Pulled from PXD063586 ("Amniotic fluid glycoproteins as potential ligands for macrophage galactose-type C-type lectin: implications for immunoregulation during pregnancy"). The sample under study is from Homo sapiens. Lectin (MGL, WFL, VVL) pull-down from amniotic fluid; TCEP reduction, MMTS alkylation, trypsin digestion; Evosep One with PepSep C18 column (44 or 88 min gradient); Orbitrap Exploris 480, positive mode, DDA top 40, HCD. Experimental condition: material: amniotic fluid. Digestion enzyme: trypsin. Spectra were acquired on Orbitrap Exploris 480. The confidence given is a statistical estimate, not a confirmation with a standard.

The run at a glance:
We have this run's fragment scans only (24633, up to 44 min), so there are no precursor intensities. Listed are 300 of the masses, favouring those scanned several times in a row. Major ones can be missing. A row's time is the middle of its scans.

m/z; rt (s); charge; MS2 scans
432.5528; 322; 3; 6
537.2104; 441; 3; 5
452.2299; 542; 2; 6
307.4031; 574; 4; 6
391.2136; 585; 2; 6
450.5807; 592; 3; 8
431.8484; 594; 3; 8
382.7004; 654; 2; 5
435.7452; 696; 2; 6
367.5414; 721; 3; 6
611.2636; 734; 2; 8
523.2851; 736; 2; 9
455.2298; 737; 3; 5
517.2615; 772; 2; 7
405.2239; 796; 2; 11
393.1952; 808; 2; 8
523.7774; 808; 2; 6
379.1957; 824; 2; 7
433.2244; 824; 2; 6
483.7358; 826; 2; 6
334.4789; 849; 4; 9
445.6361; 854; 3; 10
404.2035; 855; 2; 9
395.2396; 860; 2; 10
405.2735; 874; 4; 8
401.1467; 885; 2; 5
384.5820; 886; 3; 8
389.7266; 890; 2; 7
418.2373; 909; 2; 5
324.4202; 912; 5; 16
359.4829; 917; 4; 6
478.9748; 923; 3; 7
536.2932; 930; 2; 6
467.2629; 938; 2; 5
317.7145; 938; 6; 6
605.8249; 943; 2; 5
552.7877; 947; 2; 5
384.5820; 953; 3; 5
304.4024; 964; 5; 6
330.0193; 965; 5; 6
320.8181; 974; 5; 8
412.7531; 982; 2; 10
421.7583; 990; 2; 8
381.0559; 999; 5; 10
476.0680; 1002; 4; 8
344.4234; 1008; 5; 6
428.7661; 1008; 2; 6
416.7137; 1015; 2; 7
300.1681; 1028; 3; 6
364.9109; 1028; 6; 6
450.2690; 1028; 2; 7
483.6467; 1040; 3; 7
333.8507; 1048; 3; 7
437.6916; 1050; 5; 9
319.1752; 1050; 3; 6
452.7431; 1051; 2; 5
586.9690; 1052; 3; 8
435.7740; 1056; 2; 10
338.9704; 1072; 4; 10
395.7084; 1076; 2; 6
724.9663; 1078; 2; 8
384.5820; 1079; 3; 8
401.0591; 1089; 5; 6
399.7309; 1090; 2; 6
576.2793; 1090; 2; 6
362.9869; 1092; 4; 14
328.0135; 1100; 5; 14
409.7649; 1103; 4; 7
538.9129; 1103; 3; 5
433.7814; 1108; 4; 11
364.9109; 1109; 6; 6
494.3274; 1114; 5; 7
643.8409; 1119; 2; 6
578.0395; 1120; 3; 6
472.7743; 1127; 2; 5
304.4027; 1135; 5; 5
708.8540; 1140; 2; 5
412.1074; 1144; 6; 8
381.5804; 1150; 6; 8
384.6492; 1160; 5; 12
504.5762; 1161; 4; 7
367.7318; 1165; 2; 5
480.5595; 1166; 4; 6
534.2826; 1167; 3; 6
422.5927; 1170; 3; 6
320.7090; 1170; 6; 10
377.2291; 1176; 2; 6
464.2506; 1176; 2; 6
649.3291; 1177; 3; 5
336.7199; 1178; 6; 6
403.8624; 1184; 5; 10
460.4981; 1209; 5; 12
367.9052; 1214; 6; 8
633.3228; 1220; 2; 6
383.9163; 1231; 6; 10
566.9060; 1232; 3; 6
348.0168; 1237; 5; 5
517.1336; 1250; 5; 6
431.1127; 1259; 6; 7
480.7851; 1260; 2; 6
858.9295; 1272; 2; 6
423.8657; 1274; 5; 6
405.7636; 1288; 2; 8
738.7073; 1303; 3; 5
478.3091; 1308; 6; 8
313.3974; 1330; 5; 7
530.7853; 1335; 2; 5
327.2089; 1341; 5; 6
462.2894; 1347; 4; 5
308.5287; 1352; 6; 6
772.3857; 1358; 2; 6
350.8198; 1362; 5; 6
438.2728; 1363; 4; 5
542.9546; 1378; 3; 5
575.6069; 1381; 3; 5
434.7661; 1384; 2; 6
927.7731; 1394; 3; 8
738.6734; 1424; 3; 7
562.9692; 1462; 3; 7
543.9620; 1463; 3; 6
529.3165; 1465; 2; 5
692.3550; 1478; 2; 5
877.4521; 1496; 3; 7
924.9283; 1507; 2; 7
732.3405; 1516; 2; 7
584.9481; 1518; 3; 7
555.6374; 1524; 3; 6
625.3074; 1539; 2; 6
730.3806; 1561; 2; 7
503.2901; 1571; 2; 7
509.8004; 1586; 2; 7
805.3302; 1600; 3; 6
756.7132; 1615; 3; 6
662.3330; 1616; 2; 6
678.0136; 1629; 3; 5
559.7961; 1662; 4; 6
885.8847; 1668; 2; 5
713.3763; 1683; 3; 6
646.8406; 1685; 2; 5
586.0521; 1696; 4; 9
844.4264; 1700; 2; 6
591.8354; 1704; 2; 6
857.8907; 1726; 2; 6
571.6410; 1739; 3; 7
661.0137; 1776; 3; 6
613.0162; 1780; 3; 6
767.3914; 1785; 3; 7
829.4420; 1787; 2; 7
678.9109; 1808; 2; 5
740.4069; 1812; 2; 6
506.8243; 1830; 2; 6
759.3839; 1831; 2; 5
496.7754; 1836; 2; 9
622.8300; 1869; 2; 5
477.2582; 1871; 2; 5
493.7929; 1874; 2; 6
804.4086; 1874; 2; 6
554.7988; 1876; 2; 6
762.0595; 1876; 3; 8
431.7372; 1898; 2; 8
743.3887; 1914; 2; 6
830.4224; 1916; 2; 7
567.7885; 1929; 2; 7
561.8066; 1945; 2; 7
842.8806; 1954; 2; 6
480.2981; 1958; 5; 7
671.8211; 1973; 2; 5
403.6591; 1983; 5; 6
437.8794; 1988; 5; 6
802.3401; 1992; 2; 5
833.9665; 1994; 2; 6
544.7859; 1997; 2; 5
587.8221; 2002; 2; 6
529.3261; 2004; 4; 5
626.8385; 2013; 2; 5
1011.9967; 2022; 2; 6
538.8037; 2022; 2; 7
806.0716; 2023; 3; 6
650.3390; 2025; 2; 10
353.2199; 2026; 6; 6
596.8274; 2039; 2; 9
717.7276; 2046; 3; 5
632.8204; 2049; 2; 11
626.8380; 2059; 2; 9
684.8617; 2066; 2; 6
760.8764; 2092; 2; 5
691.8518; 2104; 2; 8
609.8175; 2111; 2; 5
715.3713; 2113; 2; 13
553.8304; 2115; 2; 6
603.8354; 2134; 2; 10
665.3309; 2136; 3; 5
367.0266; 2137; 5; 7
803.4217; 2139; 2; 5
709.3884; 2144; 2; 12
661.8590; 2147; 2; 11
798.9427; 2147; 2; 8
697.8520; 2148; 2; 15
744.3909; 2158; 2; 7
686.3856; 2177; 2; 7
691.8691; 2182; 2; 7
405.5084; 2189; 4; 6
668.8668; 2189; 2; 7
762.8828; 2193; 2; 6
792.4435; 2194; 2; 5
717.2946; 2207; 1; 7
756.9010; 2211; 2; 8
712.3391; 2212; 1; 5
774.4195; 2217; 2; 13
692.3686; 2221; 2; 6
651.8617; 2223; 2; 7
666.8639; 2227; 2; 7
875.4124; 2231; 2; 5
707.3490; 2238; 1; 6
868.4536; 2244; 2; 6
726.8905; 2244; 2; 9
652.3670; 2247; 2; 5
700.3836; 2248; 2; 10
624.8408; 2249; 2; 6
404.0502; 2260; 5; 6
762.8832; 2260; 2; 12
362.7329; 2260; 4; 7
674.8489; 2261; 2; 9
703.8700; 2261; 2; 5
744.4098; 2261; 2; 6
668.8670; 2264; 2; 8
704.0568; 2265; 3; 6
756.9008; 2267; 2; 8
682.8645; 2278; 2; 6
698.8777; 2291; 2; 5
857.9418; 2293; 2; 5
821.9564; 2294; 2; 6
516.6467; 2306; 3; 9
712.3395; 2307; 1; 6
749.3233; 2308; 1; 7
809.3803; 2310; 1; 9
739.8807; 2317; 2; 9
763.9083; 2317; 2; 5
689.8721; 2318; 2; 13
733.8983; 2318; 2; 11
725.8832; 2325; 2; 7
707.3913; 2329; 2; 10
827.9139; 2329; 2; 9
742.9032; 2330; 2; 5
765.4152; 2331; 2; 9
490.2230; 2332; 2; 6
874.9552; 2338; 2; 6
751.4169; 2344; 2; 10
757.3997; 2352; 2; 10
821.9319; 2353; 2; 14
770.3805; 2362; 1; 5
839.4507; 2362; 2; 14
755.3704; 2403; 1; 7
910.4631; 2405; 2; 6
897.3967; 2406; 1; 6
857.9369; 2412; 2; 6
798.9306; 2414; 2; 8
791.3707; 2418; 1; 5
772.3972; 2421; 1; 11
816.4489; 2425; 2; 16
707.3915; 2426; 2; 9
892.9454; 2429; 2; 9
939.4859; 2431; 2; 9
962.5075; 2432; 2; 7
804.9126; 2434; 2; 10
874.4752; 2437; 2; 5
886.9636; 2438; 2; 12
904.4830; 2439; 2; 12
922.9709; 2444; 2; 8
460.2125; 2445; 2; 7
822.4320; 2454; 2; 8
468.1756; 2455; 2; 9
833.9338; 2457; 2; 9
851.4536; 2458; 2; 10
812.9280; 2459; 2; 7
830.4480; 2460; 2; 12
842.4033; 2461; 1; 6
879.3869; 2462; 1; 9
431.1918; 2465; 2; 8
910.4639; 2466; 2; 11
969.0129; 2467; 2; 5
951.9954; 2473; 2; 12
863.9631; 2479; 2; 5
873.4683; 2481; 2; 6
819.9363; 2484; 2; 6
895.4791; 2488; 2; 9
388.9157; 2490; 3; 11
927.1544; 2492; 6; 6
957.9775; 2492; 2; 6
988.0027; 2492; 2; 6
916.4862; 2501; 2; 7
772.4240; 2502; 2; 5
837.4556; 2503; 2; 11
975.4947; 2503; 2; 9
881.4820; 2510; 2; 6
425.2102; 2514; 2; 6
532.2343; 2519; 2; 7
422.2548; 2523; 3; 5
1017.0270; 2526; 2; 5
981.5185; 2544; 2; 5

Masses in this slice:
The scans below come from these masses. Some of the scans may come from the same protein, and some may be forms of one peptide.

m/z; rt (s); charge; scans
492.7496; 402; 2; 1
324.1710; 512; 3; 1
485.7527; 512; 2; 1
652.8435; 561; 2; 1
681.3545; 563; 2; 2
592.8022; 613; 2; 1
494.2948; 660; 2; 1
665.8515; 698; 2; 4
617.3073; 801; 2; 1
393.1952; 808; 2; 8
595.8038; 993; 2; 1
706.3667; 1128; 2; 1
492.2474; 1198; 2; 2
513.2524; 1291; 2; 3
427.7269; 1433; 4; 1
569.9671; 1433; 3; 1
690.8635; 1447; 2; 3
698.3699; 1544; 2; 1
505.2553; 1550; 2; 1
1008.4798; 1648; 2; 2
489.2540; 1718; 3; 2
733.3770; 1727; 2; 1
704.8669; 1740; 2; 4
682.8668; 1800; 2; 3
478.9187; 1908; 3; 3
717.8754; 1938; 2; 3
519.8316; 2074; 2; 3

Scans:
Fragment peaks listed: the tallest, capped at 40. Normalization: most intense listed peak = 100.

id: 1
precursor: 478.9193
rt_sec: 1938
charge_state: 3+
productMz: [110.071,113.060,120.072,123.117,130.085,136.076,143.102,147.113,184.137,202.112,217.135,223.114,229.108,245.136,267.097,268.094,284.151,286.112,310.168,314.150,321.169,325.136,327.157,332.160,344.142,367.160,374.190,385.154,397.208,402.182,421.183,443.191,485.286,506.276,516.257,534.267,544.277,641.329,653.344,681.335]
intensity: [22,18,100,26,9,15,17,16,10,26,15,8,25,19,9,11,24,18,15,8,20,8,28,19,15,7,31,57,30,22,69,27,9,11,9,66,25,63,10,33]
Marked peaks: 147.113 -> y1 +K | 397.208 -> y3 +SY | 544.277 -> y4 +F | 641.329 -> y5 +P | 321.169 -> y5++ | 421.183 -> b3 +[+26.0157]-EQH | 534.267 -> b4 +L | 681.335 -> b5 +F | 130.085 -> y1-NH3 | 267.097 -> b2-NH3 | 516.257 -> b4-H2O | 506.276 -> a4 | 653.344 -> a5 | 314.150 -> PFS-H2O internal | 332.160 -> PFS internal | 110.071 -> H immonium | 136.076 -> Y immonium
Top hit: [+26.0157]-EQHLFLPFSYK, probability 90%
From: Apolipoprotein B-100 (APOB, P04114)

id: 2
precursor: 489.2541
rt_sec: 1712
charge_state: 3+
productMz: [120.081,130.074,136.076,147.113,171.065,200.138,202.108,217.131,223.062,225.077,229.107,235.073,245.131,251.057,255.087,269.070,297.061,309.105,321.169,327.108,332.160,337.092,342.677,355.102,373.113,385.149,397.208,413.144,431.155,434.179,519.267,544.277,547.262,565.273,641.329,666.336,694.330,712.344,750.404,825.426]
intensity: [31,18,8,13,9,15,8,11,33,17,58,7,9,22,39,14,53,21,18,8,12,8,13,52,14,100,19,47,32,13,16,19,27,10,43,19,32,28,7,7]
Against scan 1, the neutral mass is about 31.00 Da heavier. Shared peaks include scan 1's y1, y3, y4, y5 and y5++. Shifted by that mass: scan 1's b4 to 565.273, b5 to 712.344.
Marked peaks: 147.113 -> y1 +K | 397.208 -> y3 +SY | 544.277 -> y4 +F | 641.329 -> y5 +P | 321.169 -> y5++ | 565.273 -> b4 | 712.344 -> b5 +F | 825.426 -> b6 +L | 434.179 -> b3-H2O | 547.262 -> b4-H2O | 694.330 -> b5-H2O | 332.160 -> PFS internal | 120.081 -> F immonium | 136.076 -> Y immonium
Top hit: EQH[+57.0215]LFLPFSYK, probability 50% / E[+57.0215]QHLFLPFSYK, probability 15% / [+57.0215]-EQHLFLPFSYK, probability 10%
From: Apolipoprotein B-100 (APOB, P04114), if the peptide is right

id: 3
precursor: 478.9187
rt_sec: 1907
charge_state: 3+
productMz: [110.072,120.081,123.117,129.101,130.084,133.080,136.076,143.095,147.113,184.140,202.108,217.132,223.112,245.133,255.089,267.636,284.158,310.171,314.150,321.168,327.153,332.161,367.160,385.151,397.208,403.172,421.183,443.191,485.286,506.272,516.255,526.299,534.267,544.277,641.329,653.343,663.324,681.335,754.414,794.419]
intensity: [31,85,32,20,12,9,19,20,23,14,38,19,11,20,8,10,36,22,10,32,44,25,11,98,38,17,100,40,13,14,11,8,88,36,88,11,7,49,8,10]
Same precursor as scan 1. The peaks in common include that scan's b3, b4, b5, y1, y3, y4, y5 and y5++.
Marked peaks: 147.113 -> y1 +K | 397.208 -> y3 +SY | 544.277 -> y4 +F | 641.329 -> y5 +P | 321.168 -> y5++ | 754.414 -> y6 +L | 421.183 -> b3 +[+26.0157]-EQH | 534.267 -> b4 +L | 267.636 -> b4++ | 681.335 -> b5 +F | 794.419 -> b6 +L | 129.101 -> y1-H2O | 403.172 -> b3-H2O | 516.255 -> b4-H2O | 663.324 -> b5-H2O | 506.272 -> a4 | 653.343 -> a5 | 314.150 -> PFS-H2O internal | 332.161 -> PFS internal | 110.072 -> H immonium | 120.081 -> F immonium | 136.076 -> Y immonium
Top hit: [+26.0157]-EQHLFLPFSYK, probability 80%
From: Apolipoprotein B-100 (APOB, P04114), if the peptide is right

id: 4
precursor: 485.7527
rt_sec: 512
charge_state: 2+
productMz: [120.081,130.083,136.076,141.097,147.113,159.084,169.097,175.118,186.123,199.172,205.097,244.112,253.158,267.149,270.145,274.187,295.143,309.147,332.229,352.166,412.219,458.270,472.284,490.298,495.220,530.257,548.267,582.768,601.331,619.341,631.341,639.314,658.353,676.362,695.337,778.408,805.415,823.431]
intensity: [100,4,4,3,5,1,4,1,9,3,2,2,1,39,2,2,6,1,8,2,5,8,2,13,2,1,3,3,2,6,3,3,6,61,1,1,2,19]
Marked peaks: 147.113 -> y1 +K | 332.229 -> y2 +K[+57.0215] | 490.298 -> y4 +GT | 619.341 -> y5 +E | 676.362 -> y6 +G | 823.431 -> y7 +F | 412.219 -> y7++ | 295.143 -> b2 +FF | 352.166 -> b3 +G | 472.284 -> y4-H2O | 601.331 -> y5-H2O | 658.353 -> y6-H2O | 805.415 -> y7-H2O | 267.149 -> a2 | 205.097 -> FG internal | 120.081 -> F immonium
Top hit: FFGEGTK[+57.0215]K, probability 90%
From: Apolipoprotein B-100 (APOB, P04114)

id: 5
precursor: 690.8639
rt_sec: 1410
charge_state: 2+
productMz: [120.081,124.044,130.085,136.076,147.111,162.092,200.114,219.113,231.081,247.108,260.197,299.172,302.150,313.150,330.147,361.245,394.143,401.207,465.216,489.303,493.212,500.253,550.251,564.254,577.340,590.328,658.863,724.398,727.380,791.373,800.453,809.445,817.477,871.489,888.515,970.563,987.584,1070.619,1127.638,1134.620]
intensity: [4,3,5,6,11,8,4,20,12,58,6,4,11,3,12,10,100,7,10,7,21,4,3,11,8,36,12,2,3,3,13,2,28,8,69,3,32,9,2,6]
Marked peaks: 147.111 -> y1 +K | 260.197 -> y2 +L | 361.245 -> y3 +T | 489.303 -> y4 +Q | 817.477 -> y7 +QVT | 888.515 -> y8 +A | 987.584 -> y9 +V | 1134.620 -> y10 +M[+15.9949] | 247.108 -> b2 +[+26.0157]-YG | 394.143 -> b3 +M[+15.9949] | 493.212 -> b4 +V | 564.254 -> b5 +A | 791.373 -> b7 +QV | 130.085 -> y1-NH3 | 800.453 -> y7-NH3 | 871.489 -> y8-NH3 | 970.563 -> y9-NH3 | 1070.619 -> y10-CH4SO | 1127.638 -> y11-CH4SO | 330.147 -> b3-CH4SO | 500.253 -> b5-CH4SO | 727.380 -> b7-CH4SO | 162.092 -> a1 | 219.113 -> a2 | 465.216 -> a4 | 658.863 -> prec-CH4SO++ | 299.172 -> VAQ internal | 136.076 -> Y immonium
Top hit: [+26.0157]-YGM[+15.9949]VAQVTQTLK, probability 90%
From: Apolipoprotein B-100 (APOB, P04114)

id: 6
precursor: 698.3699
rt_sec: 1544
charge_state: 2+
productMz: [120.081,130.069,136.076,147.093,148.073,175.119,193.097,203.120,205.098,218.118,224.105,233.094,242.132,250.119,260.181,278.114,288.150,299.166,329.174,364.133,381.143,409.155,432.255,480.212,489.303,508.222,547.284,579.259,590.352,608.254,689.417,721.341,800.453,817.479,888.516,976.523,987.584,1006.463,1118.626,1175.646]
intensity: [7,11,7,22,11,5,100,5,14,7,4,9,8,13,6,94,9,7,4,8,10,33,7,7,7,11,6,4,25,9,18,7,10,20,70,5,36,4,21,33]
Compared with scan 5, this peptide measures about 15.01 Da heavier. Recurring here: scan 5's y4, y7, y8 and y9. Shifted by that mass: scan 5's b3 to 409.155, b4 to 508.222, b5 to 579.259.
Marked peaks: 489.303 -> y4 | 590.352 -> y5 +T | 689.417 -> y6 +V | 817.479 -> y7 +Q | 888.516 -> y8 +A | 987.584 -> y9 +V | 1118.626 -> y10 +M | 1175.646 -> y11 +G | 278.114 -> b2 +[+57.0215]-YG | 409.155 -> b3 +M | 508.222 -> b4 +V | 579.259 -> b5 +A | 800.453 -> y7-NH3 | 193.097 -> a1 | 250.119 -> a2 | 136.076 -> Y immonium
Top hit: [+57.0215]-YGMVAQVTQTLK, probability 85%
From: Apolipoprotein B-100 (APOB, P04114)

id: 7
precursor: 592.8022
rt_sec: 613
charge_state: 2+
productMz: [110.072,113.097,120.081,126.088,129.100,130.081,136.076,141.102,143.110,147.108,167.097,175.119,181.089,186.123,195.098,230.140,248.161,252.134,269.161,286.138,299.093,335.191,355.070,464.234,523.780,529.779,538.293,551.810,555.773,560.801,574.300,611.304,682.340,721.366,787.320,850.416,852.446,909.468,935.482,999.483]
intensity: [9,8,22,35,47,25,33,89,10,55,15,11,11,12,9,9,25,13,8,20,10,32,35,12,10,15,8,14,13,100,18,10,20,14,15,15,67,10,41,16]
Marked peaks: 248.161 -> y2 +TK | 335.191 -> y3 +S | 464.234 -> y4 +E | 611.304 -> y5 +F | 682.340 -> y6 +A | 852.446 -> y8 +GL | 999.483 -> y9 +M[+15.9949] | 574.300 -> b5 | 721.366 -> b6 +F | 850.416 -> b7 +E | 935.482 -> y9-CH4SO | 269.161 -> b2-CH4SO | 560.801 -> prec-CH4SO++ | 120.081 -> F immonium
Top hit: K[+57.0215]M[+15.9949]GLAFESTK, probability 65% / [+57.0215]-KM[+15.9949]GLAFESTK, probability 25%
From: Apolipoprotein B-100 (APOB, P04114)

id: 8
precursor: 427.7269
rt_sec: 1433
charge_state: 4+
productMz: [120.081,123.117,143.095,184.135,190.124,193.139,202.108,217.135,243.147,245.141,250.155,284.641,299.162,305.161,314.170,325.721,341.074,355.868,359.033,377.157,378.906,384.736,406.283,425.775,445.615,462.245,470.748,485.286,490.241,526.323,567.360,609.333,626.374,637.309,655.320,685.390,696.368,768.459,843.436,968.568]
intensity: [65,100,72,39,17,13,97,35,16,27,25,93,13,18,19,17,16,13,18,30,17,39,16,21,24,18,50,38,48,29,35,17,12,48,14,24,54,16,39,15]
Marked peaks: 609.333 -> y4 | 696.368 -> y5 +S | 843.436 -> y6 +F | 470.748 -> y7++ +P | 314.170 -> y7+++ | 655.320 -> b5 | 243.147 -> y2-H2O | 377.157 -> b3-H2O | 490.241 -> b4-H2O | 637.309 -> b5-H2O | 120.081 -> F immonium
Top hit: EQHLFLPFSYK[+57.0215]NK, probability 35%
From: Apolipoprotein B-100 (APOB, P04114), if the peptide is right

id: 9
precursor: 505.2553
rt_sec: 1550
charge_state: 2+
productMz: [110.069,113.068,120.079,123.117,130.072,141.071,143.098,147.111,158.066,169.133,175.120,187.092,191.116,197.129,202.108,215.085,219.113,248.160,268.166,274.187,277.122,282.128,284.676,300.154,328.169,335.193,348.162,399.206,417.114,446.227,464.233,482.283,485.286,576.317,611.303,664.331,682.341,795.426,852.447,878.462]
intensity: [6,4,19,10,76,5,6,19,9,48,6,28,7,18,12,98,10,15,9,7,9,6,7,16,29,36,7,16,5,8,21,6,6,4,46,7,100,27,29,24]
Marked peaks: 147.111 -> y1 +K | 248.160 -> y2 +T | 335.193 -> y3 +S | 464.233 -> y4 +E | 611.303 -> y5 +F | 682.341 -> y6 +A | 795.426 -> y7 +L | 852.447 -> y8 +G | 215.085 -> b2 +[+26.0157]-MG | 328.169 -> b3 +L | 399.206 -> b4 +A | 446.227 -> y4-H2O | 664.331 -> y6-H2O | 187.092 -> a2 | 191.116 -> AF-CO internal | 219.113 -> AF internal | 120.079 -> F immonium
Top hit: [+26.0157]-MGLAFESTK, probability 90%
From: Apolipoprotein B-100 (APOB, P04114)

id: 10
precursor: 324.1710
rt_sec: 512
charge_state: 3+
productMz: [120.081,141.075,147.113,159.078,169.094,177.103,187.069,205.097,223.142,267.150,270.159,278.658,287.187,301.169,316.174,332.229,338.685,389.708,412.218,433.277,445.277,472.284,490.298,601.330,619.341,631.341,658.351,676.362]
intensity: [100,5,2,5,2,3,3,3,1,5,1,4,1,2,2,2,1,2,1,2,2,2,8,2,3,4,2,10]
The same neutral mass as scan 4, at another charge and at about the same time. Shared peaks include that scan's y1, y2, y4, y5, y6 and y7++.
Marked peaks: 147.113 -> y1 +K | 332.229 -> y2 +K[+57.0215] | 433.277 -> y3 +T | 490.298 -> y4 +G | 619.341 -> y5 +E | 676.362 -> y6 +G | 338.685 -> y6++ | 412.218 -> y7++ +F | 472.284 -> y4-H2O | 601.330 -> y5-H2O | 301.169 -> y5-H2O++ | 658.351 -> y6-H2O | 267.150 -> a2 | 177.103 -> FG-CO internal | 205.097 -> FG internal | 120.081 -> F immonium
Top hit: FFGEGTK[+57.0215]K, probability 90%
From: Apolipoprotein B-100 (APOB, P04114)

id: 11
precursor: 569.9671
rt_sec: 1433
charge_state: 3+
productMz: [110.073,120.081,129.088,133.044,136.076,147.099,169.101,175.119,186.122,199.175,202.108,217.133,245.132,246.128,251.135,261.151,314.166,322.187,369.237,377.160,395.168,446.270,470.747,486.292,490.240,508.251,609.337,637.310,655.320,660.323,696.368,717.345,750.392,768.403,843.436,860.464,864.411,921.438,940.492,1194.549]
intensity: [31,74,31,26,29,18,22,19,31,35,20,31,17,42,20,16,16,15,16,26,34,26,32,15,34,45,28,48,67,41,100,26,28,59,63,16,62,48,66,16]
Marked peaks: 446.270 -> y3 +K[+57.0215]NK | 609.337 -> y4 +Y | 696.368 -> y5 +S | 843.436 -> y6 +F | 940.492 -> y7 +P | 470.747 -> y7++ | 395.168 -> b3 +EQH | 508.251 -> b4 +L | 655.320 -> b5 +F | 768.403 -> b6 +L | 377.160 -> b3-H2O | 490.240 -> b4-H2O | 637.310 -> b5-H2O | 750.392 -> b6-H2O | 110.073 -> H immonium | 120.081 -> F immonium | 136.076 -> Y immonium
Top hit: EQHLFLPFSYK[+57.0215]NK, probability 60% / EQHLFLPFSYKNK[+57.0215], probability 15%
From: Apolipoprotein B-100 (APOB, P04114), if the peptide is right

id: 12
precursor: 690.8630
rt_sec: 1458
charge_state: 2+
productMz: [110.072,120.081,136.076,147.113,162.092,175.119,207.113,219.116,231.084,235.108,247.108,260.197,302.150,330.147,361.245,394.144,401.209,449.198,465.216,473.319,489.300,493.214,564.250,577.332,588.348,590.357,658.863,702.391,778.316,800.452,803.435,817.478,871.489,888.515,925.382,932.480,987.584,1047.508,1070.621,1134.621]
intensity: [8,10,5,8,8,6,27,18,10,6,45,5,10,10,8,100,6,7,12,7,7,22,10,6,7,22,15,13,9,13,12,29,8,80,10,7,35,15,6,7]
The same precursor as scan 5. Shared peaks include scan 5's y1, y2, y3, y4, y7, y8, y9 and y10.
Marked peaks: 147.113 -> y1 +K | 260.197 -> y2 +L | 361.245 -> y3 +T | 489.300 -> y4 +Q | 590.357 -> y5 +T | 817.478 -> y7 +QV | 888.515 -> y8 +A | 987.584 -> y9 +V | 1134.621 -> y10 +M[+15.9949] | 247.108 -> b2 +[+26.0157]-YG | 394.144 -> b3 +M[+15.9949] | 493.214 -> b4 +V | 564.250 -> b5 +A | 800.452 -> y7-NH3 | 871.489 -> y8-NH3 | 1070.621 -> y10-CH4SO | 330.147 -> b3-CH4SO | 162.092 -> a1 | 219.116 -> a2 | 465.216 -> a4 | 658.863 -> prec-CH4SO++ | 136.076 -> Y immonium
Top hit: [+26.0157]-YGM[+15.9949]VAQVTQTLK, probability 90%
From: Apolipoprotein B-100 (APOB, P04114)

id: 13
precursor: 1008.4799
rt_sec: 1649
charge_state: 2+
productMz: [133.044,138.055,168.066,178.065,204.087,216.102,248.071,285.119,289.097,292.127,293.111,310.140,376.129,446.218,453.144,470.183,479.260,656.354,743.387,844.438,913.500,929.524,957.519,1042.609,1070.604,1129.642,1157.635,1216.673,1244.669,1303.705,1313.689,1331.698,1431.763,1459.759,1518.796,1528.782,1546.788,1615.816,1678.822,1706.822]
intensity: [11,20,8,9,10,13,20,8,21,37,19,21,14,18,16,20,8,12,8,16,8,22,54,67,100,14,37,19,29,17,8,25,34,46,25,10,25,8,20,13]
Marked peaks: 310.140 -> y2 +QY | 446.218 -> b4 | 656.354 -> b6 +PL | 743.387 -> b7 +S | 844.438 -> b8 +T | 957.519 -> b9 +L | 479.260 -> b9++ | 1070.604 -> b10 +I | 1157.635 -> b11 +S | 1244.669 -> b12 +S | 1331.698 -> b13 +S | 1459.759 -> b14 +Q | 1546.788 -> b15 +S | 1706.822 -> b16 +C[+57.0215] | 292.127 -> y2-H2O | 293.111 -> y2-NH3 | 453.144 -> y3-NH3 | 1313.689 -> b13-H2O | 1528.782 -> b15-H2O | 929.524 -> a9 | 1042.609 -> a10 | 1129.642 -> a11 | 1216.673 -> a12 | 1303.705 -> a13 | 1431.763 -> a14 | 1518.796 -> a15 | 1678.822 -> a16 | 248.071 -> SC[+57.0215] internal | 289.097 -> C[+57.0215]Q internal | 376.129 -> QSC[+57.0215] internal | 133.044 -> C(cam) immonium
Top hit: GMTRPLSTLISSSQSC[+57.0215]QY, probability 99%
From: Apolipoprotein B-100 (APOB, P04114)

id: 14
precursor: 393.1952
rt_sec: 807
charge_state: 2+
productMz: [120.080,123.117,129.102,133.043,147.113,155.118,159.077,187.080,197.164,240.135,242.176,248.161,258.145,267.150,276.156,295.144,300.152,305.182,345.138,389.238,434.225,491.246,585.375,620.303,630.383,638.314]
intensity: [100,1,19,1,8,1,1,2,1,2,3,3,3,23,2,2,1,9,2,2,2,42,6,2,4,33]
Relative to scan 4, this peptide measures about 185.12 Da lighter. Shared peaks include scan 4's b2 and y1. Shifted by that mass: that scan's y4 to 305.182 (y3 here), y5 to 434.225 (y4 here), y6 to 491.246 (y5 here), y7 to 638.314 (y6 here).
Marked peaks: 147.113 -> y1 +K | 248.161 -> y2 +T | 305.182 -> y3 +G | 434.225 -> y4 +E | 491.246 -> y5 +G | 638.314 -> y6 +F | 295.144 -> b2 +FF | 129.102 -> y1-H2O | 620.303 -> y6-H2O | 267.150 -> a2 | 159.077 -> GT internal | 345.138 -> GEGT internal | 120.080 -> F immonium
Top hit: FFGEGTK, probability 99%
From: Apolipoprotein B-100 (APOB, P04114)

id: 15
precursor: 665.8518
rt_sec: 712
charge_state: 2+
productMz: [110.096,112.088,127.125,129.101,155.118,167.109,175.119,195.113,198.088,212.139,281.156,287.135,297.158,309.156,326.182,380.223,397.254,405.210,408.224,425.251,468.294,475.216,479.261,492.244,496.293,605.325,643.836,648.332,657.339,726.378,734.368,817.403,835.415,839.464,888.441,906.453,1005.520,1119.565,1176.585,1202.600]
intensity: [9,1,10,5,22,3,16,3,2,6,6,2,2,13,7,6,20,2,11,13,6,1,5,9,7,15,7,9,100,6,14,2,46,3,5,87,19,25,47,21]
Marked peaks: 175.119 -> y1 +R | 405.210 -> y3 +TE | 492.244 -> y4 +S | 605.325 -> y5 +I | 734.368 -> y6 +E | 835.415 -> y7 +T | 906.453 -> y8 +A | 1005.520 -> y9 +V | 1119.565 -> y10 +N | 1176.585 -> y11 +G | 155.118 -> b1 +[+26.0157]-K | 212.139 -> b2 +G | 326.182 -> b3 +N | 425.251 -> b4 +V | 496.293 -> b5 +A | 726.378 -> b7 +TE | 839.464 -> b8 +I | 287.135 -> y2-NH3 | 475.216 -> y4-NH3 | 817.403 -> y7-H2O | 888.441 -> y8-H2O | 195.113 -> b2-NH3 | 309.156 -> b3-NH3 | 408.224 -> b4-NH3 | 479.261 -> b5-NH3 | 127.125 -> a1 | 397.254 -> a4 | 468.294 -> a5 | 657.339 -> prec-NH3++ | 112.088 -> R-NH3 immonium
Top hit: [+26.0157]-KGNVATEISTER, probability 90%
From: Apolipoprotein B-100 (APOB, P04114)

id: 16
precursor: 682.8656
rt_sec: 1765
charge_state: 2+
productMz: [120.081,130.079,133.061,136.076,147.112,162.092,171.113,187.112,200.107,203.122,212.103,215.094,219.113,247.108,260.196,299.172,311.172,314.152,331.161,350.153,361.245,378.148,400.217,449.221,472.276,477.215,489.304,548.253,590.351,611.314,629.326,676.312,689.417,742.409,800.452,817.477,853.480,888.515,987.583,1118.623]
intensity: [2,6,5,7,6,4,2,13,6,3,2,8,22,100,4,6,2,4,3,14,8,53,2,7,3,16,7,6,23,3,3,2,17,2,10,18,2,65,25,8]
Compared with scan 12, this peptide measures about 15.99 Da lighter. Shared peaks include scan 12's y1, y2, y3, y4, y5, y7, y8 and y9. Moved by the same mass: scan 12's b3 to 378.148, b4 to 477.215, b5 to 548.253, y10 to 1118.623.
Marked peaks: 147.112 -> y1 +K | 260.196 -> y2 +L | 361.245 -> y3 +T | 489.304 -> y4 +Q | 590.351 -> y5 +T | 689.417 -> y6 +V | 817.477 -> y7 +Q | 888.515 -> y8 +A | 987.583 -> y9 +V | 1118.623 -> y10 +M | 247.108 -> b2 +[+26.0157]-YG | 378.148 -> b3 +M | 477.215 -> b4 +V | 548.253 -> b5 +A | 676.312 -> b6 +Q | 472.276 -> y4-NH3 | 800.452 -> y7-NH3 | 162.092 -> a1 | 219.113 -> a2 | 350.153 -> a3 | 449.221 -> a4 | 171.113 -> VA internal | 299.172 -> VAQ internal | 331.161 -> TQT internal | 400.217 -> AQVT internal | 136.076 -> Y immonium
Top hit: [+26.0157]-YGMVAQVTQTLK, probability 90%
From: Apolipoprotein B-100 (APOB, P04114)

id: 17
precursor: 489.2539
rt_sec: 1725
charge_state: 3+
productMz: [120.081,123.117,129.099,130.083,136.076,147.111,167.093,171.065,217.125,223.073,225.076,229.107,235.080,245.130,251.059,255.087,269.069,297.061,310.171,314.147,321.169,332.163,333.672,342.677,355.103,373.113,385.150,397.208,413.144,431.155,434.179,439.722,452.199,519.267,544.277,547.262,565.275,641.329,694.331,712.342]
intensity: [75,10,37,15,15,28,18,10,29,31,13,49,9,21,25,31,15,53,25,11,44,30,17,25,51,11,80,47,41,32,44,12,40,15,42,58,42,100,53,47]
Marked peaks: 147.111 -> y1 +K | 397.208 -> y3 +SY | 544.277 -> y4 +F | 641.329 -> y5 +P | 321.169 -> y5++ | 565.275 -> b4 | 712.342 -> b5 +F | 434.179 -> b3-H2O | 547.262 -> b4-H2O | 694.331 -> b5-H2O | 245.130 -> PF internal | 332.163 -> PFS internal | 120.081 -> F immonium | 136.076 -> Y immonium
Top hit: EQH[+57.0215]LFLPFSYK, probability 35% / [+57.0215]-EQHLFLPFSYK, probability 25% / E[+57.0215]QHLFLPFSYK, probability 10%
From: Apolipoprotein B-100 (APOB, P04114), if the peptide is right

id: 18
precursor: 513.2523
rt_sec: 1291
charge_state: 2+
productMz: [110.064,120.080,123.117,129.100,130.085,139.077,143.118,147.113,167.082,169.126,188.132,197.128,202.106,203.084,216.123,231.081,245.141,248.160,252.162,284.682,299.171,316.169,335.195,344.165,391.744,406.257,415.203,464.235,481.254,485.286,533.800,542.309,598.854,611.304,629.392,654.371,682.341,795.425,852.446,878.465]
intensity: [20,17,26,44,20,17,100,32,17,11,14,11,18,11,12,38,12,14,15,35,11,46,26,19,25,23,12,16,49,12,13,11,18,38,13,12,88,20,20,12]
Against scan 9, this peptide measures about 15.99 Da heavier. Shared peaks include that scan's y1, y2, y3, y4, y5, y6, y7 and y8. Moved by the same mass: scan 9's b2 to 231.081, b3 to 344.165, b4 to 415.203.
Marked peaks: 147.113 -> y1 +K | 248.160 -> y2 +T | 335.195 -> y3 +S | 464.235 -> y4 +E | 611.304 -> y5 +F | 682.341 -> y6 +A | 795.425 -> y7 +L | 852.446 -> y8 +G | 231.081 -> b2 +[+42.0106]-MG | 344.165 -> b3 +L | 415.203 -> b4 +A | 130.085 -> y1-NH3 | 203.084 -> a2 | 316.169 -> a3 | 120.080 -> F immonium
Top hit: [+42.0106]-MGLAFESTK, probability 90%
From: Apolipoprotein B-100 (APOB, P04114)

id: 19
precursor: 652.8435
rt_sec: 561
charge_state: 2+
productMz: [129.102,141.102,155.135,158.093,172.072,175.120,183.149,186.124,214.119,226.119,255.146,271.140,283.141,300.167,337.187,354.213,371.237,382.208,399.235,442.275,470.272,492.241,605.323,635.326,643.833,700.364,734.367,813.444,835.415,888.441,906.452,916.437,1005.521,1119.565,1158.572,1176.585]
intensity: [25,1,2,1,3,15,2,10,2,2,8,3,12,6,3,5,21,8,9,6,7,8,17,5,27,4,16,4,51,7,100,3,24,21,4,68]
Compared with scan 15, this peptide measures about 26.02 Da lighter. Shared peaks include scan 15's y4, y5, y6, y7, y8, y9, y10 and y11. Moved by the same mass: that scan's b2 to 186.124, b3 to 300.167, b4 to 399.235, b5 to 470.272, b7 to 700.364.
Marked peaks: 175.120 -> y1 +R | 492.241 -> y4 +STE | 605.323 -> y5 +I | 734.367 -> y6 +E | 835.415 -> y7 +T | 906.452 -> y8 +A | 1005.521 -> y9 +V | 1119.565 -> y10 +N | 1176.585 -> y11 +G | 186.124 -> b2 +KG | 300.167 -> b3 +N | 399.235 -> b4 +V | 470.272 -> b5 +A | 700.364 -> b7 +TE | 813.444 -> b8 +I | 158.093 -> y1-NH3 | 888.441 -> y8-H2O | 1158.572 -> y11-H2O | 283.141 -> b3-NH3 | 382.208 -> b4-NH3 | 442.275 -> a5 | 643.833 -> prec-H2O++ | 172.072 -> GN internal | 214.119 -> NV internal | 271.140 -> GNV internal
Top hit: KGNVATEISTER, probability 99%
From: Apolipoprotein B-100 (APOB, P04114)

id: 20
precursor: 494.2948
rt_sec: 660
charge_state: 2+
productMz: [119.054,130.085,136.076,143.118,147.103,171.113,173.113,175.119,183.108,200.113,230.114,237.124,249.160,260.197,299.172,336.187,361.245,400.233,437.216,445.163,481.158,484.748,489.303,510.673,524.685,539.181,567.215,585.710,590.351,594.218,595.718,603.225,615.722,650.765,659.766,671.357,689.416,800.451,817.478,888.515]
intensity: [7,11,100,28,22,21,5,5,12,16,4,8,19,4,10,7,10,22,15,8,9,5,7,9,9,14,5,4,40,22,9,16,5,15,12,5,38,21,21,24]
Against scan 6, this peptide measures about 408.15 Da lighter. Recurring here: that scan's y4, y5, y6, y7 and y8. Moved by the same mass: that scan's b5 to 171.113 (b2 here).
Marked peaks: 260.197 -> y2 +LK | 361.245 -> y3 +T | 489.303 -> y4 +Q | 590.351 -> y5 +T | 689.416 -> y6 +V | 817.478 -> y7 +Q | 888.515 -> y8 +A | 171.113 -> b2 +VA | 299.172 -> b3 +Q | 130.085 -> y1-NH3 | 800.451 -> y7-NH3 | 400.233 -> y7-H2O++ | 143.118 -> a2 | 230.114 -> TQ internal
Top hit: VAQVTQTLK, probability 99%
From: Apolipoprotein B-100 (APOB, P04114)

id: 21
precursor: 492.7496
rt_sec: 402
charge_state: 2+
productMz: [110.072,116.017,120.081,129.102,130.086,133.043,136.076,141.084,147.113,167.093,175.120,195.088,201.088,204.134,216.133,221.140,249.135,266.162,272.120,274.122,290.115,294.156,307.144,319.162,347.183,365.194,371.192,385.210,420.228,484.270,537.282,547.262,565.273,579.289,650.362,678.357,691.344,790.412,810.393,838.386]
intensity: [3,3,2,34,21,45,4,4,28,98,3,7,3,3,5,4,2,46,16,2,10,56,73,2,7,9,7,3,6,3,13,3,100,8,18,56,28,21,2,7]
Marked peaks: 147.113 -> y1 +K | 307.144 -> y2 +C[+57.0215] | 420.228 -> y3 +I | 691.344 -> y6 +AEA | 790.412 -> y7 +V | 294.156 -> b2 +H[+57.0215]V | 365.194 -> b3 +A | 565.273 -> b5 +EA | 678.357 -> b6 +I | 838.386 -> b7 +C[+57.0215] | 129.102 -> y1-H2O | 130.086 -> y1-NH3 | 290.115 -> y2-NH3 | 347.183 -> b3-H2O | 547.262 -> b5-H2O | 167.093 -> a1 | 266.162 -> a2 | 537.282 -> a5 | 650.362 -> a6 | 810.393 -> a7 | 201.088 -> AE internal | 274.122 -> IC[+57.0215] internal | 371.192 -> VAEA internal | 385.210 -> AEAI internal | 110.072 -> H immonium | 133.043 -> C(cam) immonium
Top hit: H[+57.0215]VAEAIC[+57.0215]K, probability 60% / [+57.0215]-HVAEAIC[+57.0215]K, probability 30%
From: Apolipoprotein B-100 (APOB, P04114)

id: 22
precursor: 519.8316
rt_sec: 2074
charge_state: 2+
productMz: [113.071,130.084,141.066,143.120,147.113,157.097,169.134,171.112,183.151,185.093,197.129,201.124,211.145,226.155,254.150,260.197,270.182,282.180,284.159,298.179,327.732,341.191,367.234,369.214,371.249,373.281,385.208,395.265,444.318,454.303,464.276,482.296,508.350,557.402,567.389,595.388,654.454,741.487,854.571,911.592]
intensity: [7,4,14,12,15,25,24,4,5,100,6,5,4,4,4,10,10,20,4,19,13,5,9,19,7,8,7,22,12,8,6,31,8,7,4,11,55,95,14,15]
Marked peaks: 147.113 -> y1 +K | 260.197 -> y2 +I | 373.281 -> y3 +L | 444.318 -> y4 +A | 557.402 -> y5 +L | 654.454 -> y6 +P | 327.732 -> y6++ | 741.487 -> y7 +S | 371.249 -> y7++ | 854.571 -> y8 +I | 911.592 -> y9 +G | 185.093 -> b2 +[+26.0157]-TG | 298.179 -> b3 +I | 385.208 -> b4 +S | 130.084 -> y1-NH3 | 157.097 -> a2 | 270.182 -> a3 | 171.112 -> GI internal | 183.151 -> PL-CO internal | 201.124 -> IS internal | 211.145 -> PL internal | 282.180 -> PLA internal | 369.214 -> SPLA internal | 395.265 -> PLAL internal | 508.350 -> PLALI internal
Top hit: [+26.0157]-TGISPLALIK, probability 85%
From: Apolipoprotein B-100 (APOB, P04114)

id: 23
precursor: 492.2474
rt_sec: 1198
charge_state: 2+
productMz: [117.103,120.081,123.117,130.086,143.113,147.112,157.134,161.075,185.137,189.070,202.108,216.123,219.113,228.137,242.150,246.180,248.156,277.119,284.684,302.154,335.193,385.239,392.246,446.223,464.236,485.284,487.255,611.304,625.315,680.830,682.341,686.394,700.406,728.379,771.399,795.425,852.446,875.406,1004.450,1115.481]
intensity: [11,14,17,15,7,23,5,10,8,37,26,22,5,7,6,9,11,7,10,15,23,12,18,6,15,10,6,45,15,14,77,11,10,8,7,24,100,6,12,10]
Relative to scan 9, this peptide measures about 26.02 Da lighter. Recurring here: scan 9's y1, y3, y4, y5, y6, y7 and y8. Shifted by that mass: scan 9's b2 to 189.070, b3 to 302.154.
Marked peaks: 147.112 -> y1 +K | 335.193 -> y3 +ST | 464.236 -> y4 +E | 611.304 -> y5 +F | 682.341 -> y6 +A | 795.425 -> y7 +L | 852.446 -> y8 +G | 189.070 -> b2 +MG | 302.154 -> b3 +L | 130.086 -> y1-NH3 | 446.223 -> y4-H2O | 161.075 -> a2 | 219.113 -> AF internal | 242.150 -> GLA internal | 277.119 -> FE internal | 120.081 -> F immonium
Top hit: MGLAFESTK, probability 99%
From: Apolipoprotein B-100 (APOB, P04114)

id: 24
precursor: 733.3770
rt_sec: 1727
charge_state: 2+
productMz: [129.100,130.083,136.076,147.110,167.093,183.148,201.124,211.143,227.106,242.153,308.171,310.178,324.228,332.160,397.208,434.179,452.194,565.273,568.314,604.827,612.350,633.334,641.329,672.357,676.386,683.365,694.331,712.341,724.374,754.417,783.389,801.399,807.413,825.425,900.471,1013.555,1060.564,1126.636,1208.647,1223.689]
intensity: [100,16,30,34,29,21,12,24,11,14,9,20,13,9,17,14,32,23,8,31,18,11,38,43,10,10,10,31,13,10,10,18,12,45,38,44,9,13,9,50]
Relative to scan 1, this peptide measures about 31.00 Da heavier. The peaks in common include scan 1's y3 and y5. Shifted by that mass: scan 1's b4 to 565.273, b5 to 712.341.
Marked peaks: 310.178 -> y2 +YK | 397.208 -> y3 +S | 641.329 -> y5 +PF | 754.417 -> y6 +L | 1208.647 -> y9 +H[+57.0215]LF | 604.827 -> y9++ | 565.273 -> b4 | 712.341 -> b5 +F | 825.425 -> b6 +L | 434.179 -> b3-H2O | 694.331 -> b5-H2O | 807.413 -> b6-H2O | 724.374 -> prec-H2O++ | 332.160 -> PFS internal | 136.076 -> Y immonium
Top hit: EQH[+57.0215]LFLPFSYK, probability 75%
From: Apolipoprotein B-100 (APOB, P04114), if the peptide is right

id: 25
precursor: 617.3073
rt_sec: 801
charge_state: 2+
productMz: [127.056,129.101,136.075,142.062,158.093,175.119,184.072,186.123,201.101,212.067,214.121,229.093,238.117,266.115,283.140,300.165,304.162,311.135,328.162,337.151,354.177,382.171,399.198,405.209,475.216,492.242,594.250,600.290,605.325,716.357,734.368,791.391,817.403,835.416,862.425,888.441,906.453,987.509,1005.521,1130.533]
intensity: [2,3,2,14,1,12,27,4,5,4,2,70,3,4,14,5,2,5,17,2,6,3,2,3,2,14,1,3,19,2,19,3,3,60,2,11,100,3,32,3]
Against scan 19, the neutral mass is about 71.07 Da lighter. Recurring here: scan 19's y1, y4, y5, y6, y7, y8 and y9. Moved by the same mass: that scan's b3 to 229.093 (b2 here), b4 to 328.162 (b3 here), b5 to 399.198 (b4 here).
Marked peaks: 175.119 -> y1 +R | 304.162 -> y2 +E | 405.209 -> y3 +T | 492.242 -> y4 +S | 605.325 -> y5 +I | 734.368 -> y6 +E | 835.416 -> y7 +T | 906.453 -> y8 +A | 1005.521 -> y9 +V | 229.093 -> b2 +[+57.0215]-GN | 328.162 -> b3 +V | 399.198 -> b4 +A | 158.093 -> y1-NH3 | 475.216 -> y4-NH3 | 716.357 -> y6-H2O | 817.403 -> y7-H2O | 888.441 -> y8-H2O | 987.509 -> y9-H2O | 212.067 -> b2-NH3 | 311.135 -> b3-NH3 | 382.171 -> b4-NH3 | 201.101 -> a2 | 300.165 -> a3 | 186.123 -> NV-CO internal | 214.121 -> NV internal
Top hit: [+57.0215]-GNVATEISTER, probability 50%
From: Apolipoprotein B-100 (APOB, P04114), if the peptide is right

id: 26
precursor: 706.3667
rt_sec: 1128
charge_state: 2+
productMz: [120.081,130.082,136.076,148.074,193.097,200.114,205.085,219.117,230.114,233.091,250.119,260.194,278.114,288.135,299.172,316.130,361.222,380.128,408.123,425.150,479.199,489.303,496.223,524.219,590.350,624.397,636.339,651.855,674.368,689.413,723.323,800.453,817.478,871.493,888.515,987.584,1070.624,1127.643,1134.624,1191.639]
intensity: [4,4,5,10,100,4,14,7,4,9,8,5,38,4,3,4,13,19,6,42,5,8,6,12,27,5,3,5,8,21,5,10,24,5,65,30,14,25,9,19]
Compared with scan 6, the neutral mass is about 15.99 Da heavier. The peaks in common include that scan's b2, y4, y5, y6, y7, y8 and y9. Moved by the same mass: that scan's b3 to 425.150, b4 to 524.219, y10 to 1134.624, y11 to 1191.639.
Marked peaks: 260.194 -> y2 +LK | 489.303 -> y4 +QT | 590.350 -> y5 +T | 689.413 -> y6 +V | 817.478 -> y7 +Q | 888.515 -> y8 +A | 987.584 -> y9 +V | 1134.624 -> y10 +M[+15.9949] | 1191.639 -> y11 +G | 278.114 -> b2 +[+57.0215]-YG | 425.150 -> b3 +M[+15.9949] | 524.219 -> b4 +V | 800.453 -> y7-NH3 | 871.493 -> y8-NH3 | 1070.624 -> y10-CH4SO | 1127.643 -> y11-CH4SO | 193.097 -> a1 | 250.119 -> a2 | 496.223 -> a4 | 674.368 -> prec-CH4SO++ | 230.114 -> TQ internal | 299.172 -> VAQ internal | 136.076 -> Y immonium
Top hit: [+57.0215]-YGM[+15.9949]VAQVTQTLK, probability 85%
From: Apolipoprotein B-100 (APOB, P04114)

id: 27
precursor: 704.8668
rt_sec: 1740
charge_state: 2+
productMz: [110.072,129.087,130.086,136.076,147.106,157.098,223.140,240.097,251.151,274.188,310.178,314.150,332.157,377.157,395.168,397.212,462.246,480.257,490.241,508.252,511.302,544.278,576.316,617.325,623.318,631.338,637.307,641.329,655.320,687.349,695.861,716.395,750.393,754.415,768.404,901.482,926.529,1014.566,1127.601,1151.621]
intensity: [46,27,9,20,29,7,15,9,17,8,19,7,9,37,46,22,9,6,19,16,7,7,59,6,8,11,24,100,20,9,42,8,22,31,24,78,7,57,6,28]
Compared with scan 1, the neutral mass is about 26.02 Da lighter. The peaks in common include scan 1's y3, y4 and y5. Shifted by that mass: scan 1's b3 to 395.168, b4 to 508.252, b5 to 655.320.
Marked peaks: 310.178 -> y2 +YK | 397.212 -> y3 +S | 544.278 -> y4 +F | 641.329 -> y5 +P | 754.415 -> y6 +L | 901.482 -> y7 +F | 1014.566 -> y8 +L | 1151.621 -> y9 +H | 576.316 -> y9++ | 395.168 -> b3 +EQH | 508.252 -> b4 +L | 655.320 -> b5 +F | 768.404 -> b6 +L | 130.086 -> y1-NH3 | 623.318 -> y5-H2O | 631.338 -> y10-H2O++ | 240.097 -> b2-H2O | 377.157 -> b3-H2O | 490.241 -> b4-H2O | 637.307 -> b5-H2O | 750.393 -> b6-H2O | 480.257 -> a4 | 695.861 -> prec-H2O++ | 251.151 -> HL internal | 511.302 -> HLFL internal | 110.072 -> H immonium | 136.076 -> Y immonium
Top hit: EQHLFLPFSYK, probability 99%
From: Apolipoprotein B-100 (APOB, P04114)

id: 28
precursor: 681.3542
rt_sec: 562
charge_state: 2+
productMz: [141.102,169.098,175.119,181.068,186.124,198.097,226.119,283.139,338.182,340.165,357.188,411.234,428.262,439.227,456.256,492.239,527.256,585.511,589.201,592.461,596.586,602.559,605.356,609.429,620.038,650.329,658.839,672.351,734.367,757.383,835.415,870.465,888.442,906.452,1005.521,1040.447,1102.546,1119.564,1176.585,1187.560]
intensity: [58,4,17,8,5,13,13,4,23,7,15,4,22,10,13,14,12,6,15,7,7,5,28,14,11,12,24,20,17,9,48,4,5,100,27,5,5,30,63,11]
Against scan 19, the neutral mass is about 57.02 Da heavier. Recurring here: scan 19's y1, y4, y6, y7, y8, y9, y10 and y11. Shifted by that mass: scan 19's b3 to 357.188, b4 to 456.256, b7 to 757.383, b8 to 870.465.
Marked peaks: 175.119 -> y1 +R | 492.239 -> y4 +STE | 734.367 -> y6 +EI | 835.415 -> y7 +T | 906.452 -> y8 +A | 1005.521 -> y9 +V | 1119.564 -> y10 +N | 1176.585 -> y11 +G | 186.124 -> b1 +[+57.0215]-K | 357.188 -> b3 +GN | 456.256 -> b4 +V | 757.383 -> b7 +ATE | 870.465 -> b8 +I | 888.442 -> y8-H2O | 1102.546 -> y10-NH3 | 226.119 -> b2-NH3 | 340.165 -> b3-NH3 | 439.227 -> b4-NH3 | 428.262 -> a4 | 672.351 -> prec-H2O++
Top hit: [+57.0215]-KGNVATEISTER, probability 70% / K[+57.0215]GNVATEISTER, probability 20%
From: Apolipoprotein B-100 (APOB, P04114)

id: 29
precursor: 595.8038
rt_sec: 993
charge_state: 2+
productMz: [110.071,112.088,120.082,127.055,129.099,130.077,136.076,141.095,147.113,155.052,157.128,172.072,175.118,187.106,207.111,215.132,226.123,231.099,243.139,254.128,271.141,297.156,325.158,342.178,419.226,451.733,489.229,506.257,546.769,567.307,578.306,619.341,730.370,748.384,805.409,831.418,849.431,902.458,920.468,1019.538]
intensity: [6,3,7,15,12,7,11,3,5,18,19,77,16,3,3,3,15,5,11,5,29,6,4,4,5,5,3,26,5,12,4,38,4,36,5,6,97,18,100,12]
Marked peaks: 175.118 -> y1 +R | 419.226 -> y3 +TE[+14.0157] | 506.257 -> y4 +S | 619.341 -> y5 +I | 748.384 -> y6 +E | 849.431 -> y7 +T | 920.468 -> y8 +A | 1019.538 -> y9 +V | 172.072 -> b2 +GN | 271.141 -> b3 +V | 342.178 -> b4 +A | 489.229 -> y4-NH3 | 730.370 -> y6-H2O | 831.418 -> y7-H2O | 902.458 -> y8-H2O | 451.733 -> y8-H2O++ | 231.099 -> TE internal | 112.088 -> R-NH3 immonium
Top hit: GNVATEISTE[+14.0157]R, probability 90%
From: Apolipoprotein B-100 (APOB, P04114)

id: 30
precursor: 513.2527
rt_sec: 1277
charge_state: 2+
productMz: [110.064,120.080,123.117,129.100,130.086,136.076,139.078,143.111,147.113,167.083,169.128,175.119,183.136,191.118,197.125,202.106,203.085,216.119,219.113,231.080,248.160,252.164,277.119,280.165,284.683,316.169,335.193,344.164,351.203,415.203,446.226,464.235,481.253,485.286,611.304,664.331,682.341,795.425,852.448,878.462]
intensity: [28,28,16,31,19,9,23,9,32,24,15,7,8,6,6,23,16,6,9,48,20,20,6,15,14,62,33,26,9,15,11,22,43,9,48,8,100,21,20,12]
Same precursor as scan 18 and at about the same time. The peaks in common include scan 18's y1, y2, y3, y4, y5, y6, y7 and y8.
Marked peaks: 147.113 -> y1 +K | 248.160 -> y2 +T | 335.193 -> y3 +S | 464.235 -> y4 +E | 611.304 -> y5 +F | 682.341 -> y6 +A | 795.425 -> y7 +L | 852.448 -> y8 +G | 231.080 -> b2 +[+42.0106]-MG | 344.164 -> b3 +L | 415.203 -> b4 +A | 130.086 -> y1-NH3 | 446.226 -> y4-H2O | 664.331 -> y6-H2O | 203.085 -> a2 | 316.169 -> a3 | 191.118 -> AF-CO internal | 219.113 -> AF internal | 277.119 -> FE internal | 120.080 -> F immonium
Top hit: [+42.0106]-MGLAFESTK, probability 90%
From: Apolipoprotein B-100 (APOB, P04114)

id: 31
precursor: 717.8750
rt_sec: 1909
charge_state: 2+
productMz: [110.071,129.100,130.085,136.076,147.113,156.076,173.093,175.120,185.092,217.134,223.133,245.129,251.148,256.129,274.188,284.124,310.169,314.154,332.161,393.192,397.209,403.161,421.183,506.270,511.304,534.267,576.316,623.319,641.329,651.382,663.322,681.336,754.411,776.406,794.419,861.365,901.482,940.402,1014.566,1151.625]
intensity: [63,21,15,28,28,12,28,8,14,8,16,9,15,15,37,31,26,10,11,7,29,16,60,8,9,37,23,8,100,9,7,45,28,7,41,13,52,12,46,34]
Same neutral mass as scan 1, in a different charge state and at about the same time. The peaks in common include scan 1's b3, b4, b5, y1, y3 and y5.
Marked peaks: 147.113 -> y1 +K | 397.209 -> y3 +SY | 641.329 -> y5 +PF | 754.411 -> y6 +L | 901.482 -> y7 +F | 1014.566 -> y8 +L | 1151.625 -> y9 +H | 576.316 -> y9++ | 284.124 -> b2 +[+26.0157]-EQ | 421.183 -> b3 +H | 534.267 -> b4 +L | 681.336 -> b5 +F | 794.419 -> b6 +L | 130.085 -> y1-NH3 | 623.319 -> y5-H2O | 663.322 -> b5-H2O | 776.406 -> b6-H2O | 256.129 -> a2 | 393.192 -> a3 | 506.270 -> a4 | 217.134 -> PF-CO internal | 245.129 -> PF internal | 251.148 -> HL internal | 332.161 -> PFS internal | 511.304 -> HLFL internal | 110.071 -> H immonium | 136.076 -> Y immonium
Top hit: [+26.0157]-EQHLFLPFSYK, probability 90%
From: Apolipoprotein B-100 (APOB, P04114)

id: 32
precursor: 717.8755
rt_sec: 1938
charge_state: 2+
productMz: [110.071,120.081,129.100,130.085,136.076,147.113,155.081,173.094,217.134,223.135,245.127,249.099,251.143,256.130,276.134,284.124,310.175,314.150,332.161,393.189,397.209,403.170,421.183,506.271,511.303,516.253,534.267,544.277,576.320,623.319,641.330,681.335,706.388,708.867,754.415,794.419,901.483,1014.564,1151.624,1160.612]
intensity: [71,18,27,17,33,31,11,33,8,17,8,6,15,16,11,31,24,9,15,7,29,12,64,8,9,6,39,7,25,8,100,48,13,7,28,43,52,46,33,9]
Same neutral mass as scan 1, at another charge and at about the same time. Shared peaks include that scan's b3, b4, b5, y1, y3, y4 and y5.
Marked peaks: 147.113 -> y1 +K | 310.175 -> y2 +Y | 397.209 -> y3 +S | 544.277 -> y4 +F | 641.330 -> y5 +P | 754.415 -> y6 +L | 901.483 -> y7 +F | 1014.564 -> y8 +L | 1151.624 -> y9 +H | 576.320 -> y9++ | 284.124 -> b2 +[+26.0157]-EQ | 421.183 -> b3 +H | 534.267 -> b4 +L | 681.335 -> b5 +F | 794.419 -> b6 +L | 130.085 -> y1-NH3 | 623.319 -> y5-H2O | 403.170 -> b3-H2O | 516.253 -> b4-H2O | 256.130 -> a2 | 393.189 -> a3 | 506.271 -> a4 | 708.867 -> prec-H2O++ | 217.134 -> PF-CO internal | 245.127 -> PF internal | 314.150 -> PFS-H2O internal | 332.161 -> PFS internal | 511.303 -> HLFL internal | 110.071 -> H immonium | 120.081 -> F immonium | 136.076 -> Y immonium
Top hit: [+26.0157]-EQHLFLPFSYK, probability 90%
From: Apolipoprotein B-100 (APOB, P04114)

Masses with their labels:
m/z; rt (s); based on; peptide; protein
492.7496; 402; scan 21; H[+57.0215]VAEAIC[+57.0215]K (site uncertain); APOB
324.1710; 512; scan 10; FFGEGTK[+57.0215]K; APOB
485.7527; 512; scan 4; FFGEGTK[+57.0215]K; APOB
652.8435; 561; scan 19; KGNVATEISTER; APOB
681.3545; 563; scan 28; [+57.0215]-KGNVATEISTER (site uncertain); APOB
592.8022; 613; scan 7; K[+57.0215]M[+15.9949]GLAFESTK (site uncertain); APOB
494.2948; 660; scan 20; VAQVTQTLK; APOB
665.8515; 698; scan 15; [+26.0157]-KGNVATEISTER; APOB
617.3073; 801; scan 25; [+57.0215]-GNVATEISTER (uncertain); APOB, if the peptide is right
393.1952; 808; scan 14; FFGEGTK; APOB
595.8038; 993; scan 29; GNVATEISTE[+14.0157]R; APOB
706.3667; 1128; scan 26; [+57.0215]-YGM[+15.9949]VAQVTQTLK; APOB
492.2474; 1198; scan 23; MGLAFESTK; APOB
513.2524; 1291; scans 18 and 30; [+42.0106]-MGLAFESTK; APOB
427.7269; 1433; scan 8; EQHLFLPFSYK[+57.0215]NK (only a guess); APOB, if the peptide is right
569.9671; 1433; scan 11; EQHLFLPFSYK[+57.0215]NK (uncertain); APOB, if the peptide is right
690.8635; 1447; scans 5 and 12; [+26.0157]-YGM[+15.9949]VAQVTQTLK; APOB
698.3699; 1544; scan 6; [+57.0215]-YGMVAQVTQTLK; APOB
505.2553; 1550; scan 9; [+26.0157]-MGLAFESTK; APOB
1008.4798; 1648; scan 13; GMTRPLSTLISSSQSC[+57.0215]QY; APOB
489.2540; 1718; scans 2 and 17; EQH[+57.0215]LFLPFSYK (uncertain); APOB, if the peptide is right
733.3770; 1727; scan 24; EQH[+57.0215]LFLPFSYK (uncertain); APOB, if the peptide is right
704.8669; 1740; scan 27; EQHLFLPFSYK; APOB
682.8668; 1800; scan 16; [+26.0157]-YGMVAQVTQTLK; APOB
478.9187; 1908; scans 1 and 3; [+26.0157]-EQHLFLPFSYK; APOB
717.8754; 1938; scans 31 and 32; [+26.0157]-EQHLFLPFSYK; APOB
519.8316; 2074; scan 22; [+26.0157]-TGISPLALIK; APOB

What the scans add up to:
- Scans 1, 4, 5, 6, 7, 9, 10, 12, 13, 14, 15, 16, 18, 19, 20, 21, 22, 23, 26, 27, 28, 29, 30, 31 and 32: 12 peptides of Apolipoprotein B-100 (APOB, P04114). These scans cover residues 196-207, 220-247, 255-273, 276-287 and 298-314 of its 4563 residues. Scans 2, 3, 8, 11, 17, 24 and 25 may belong here too.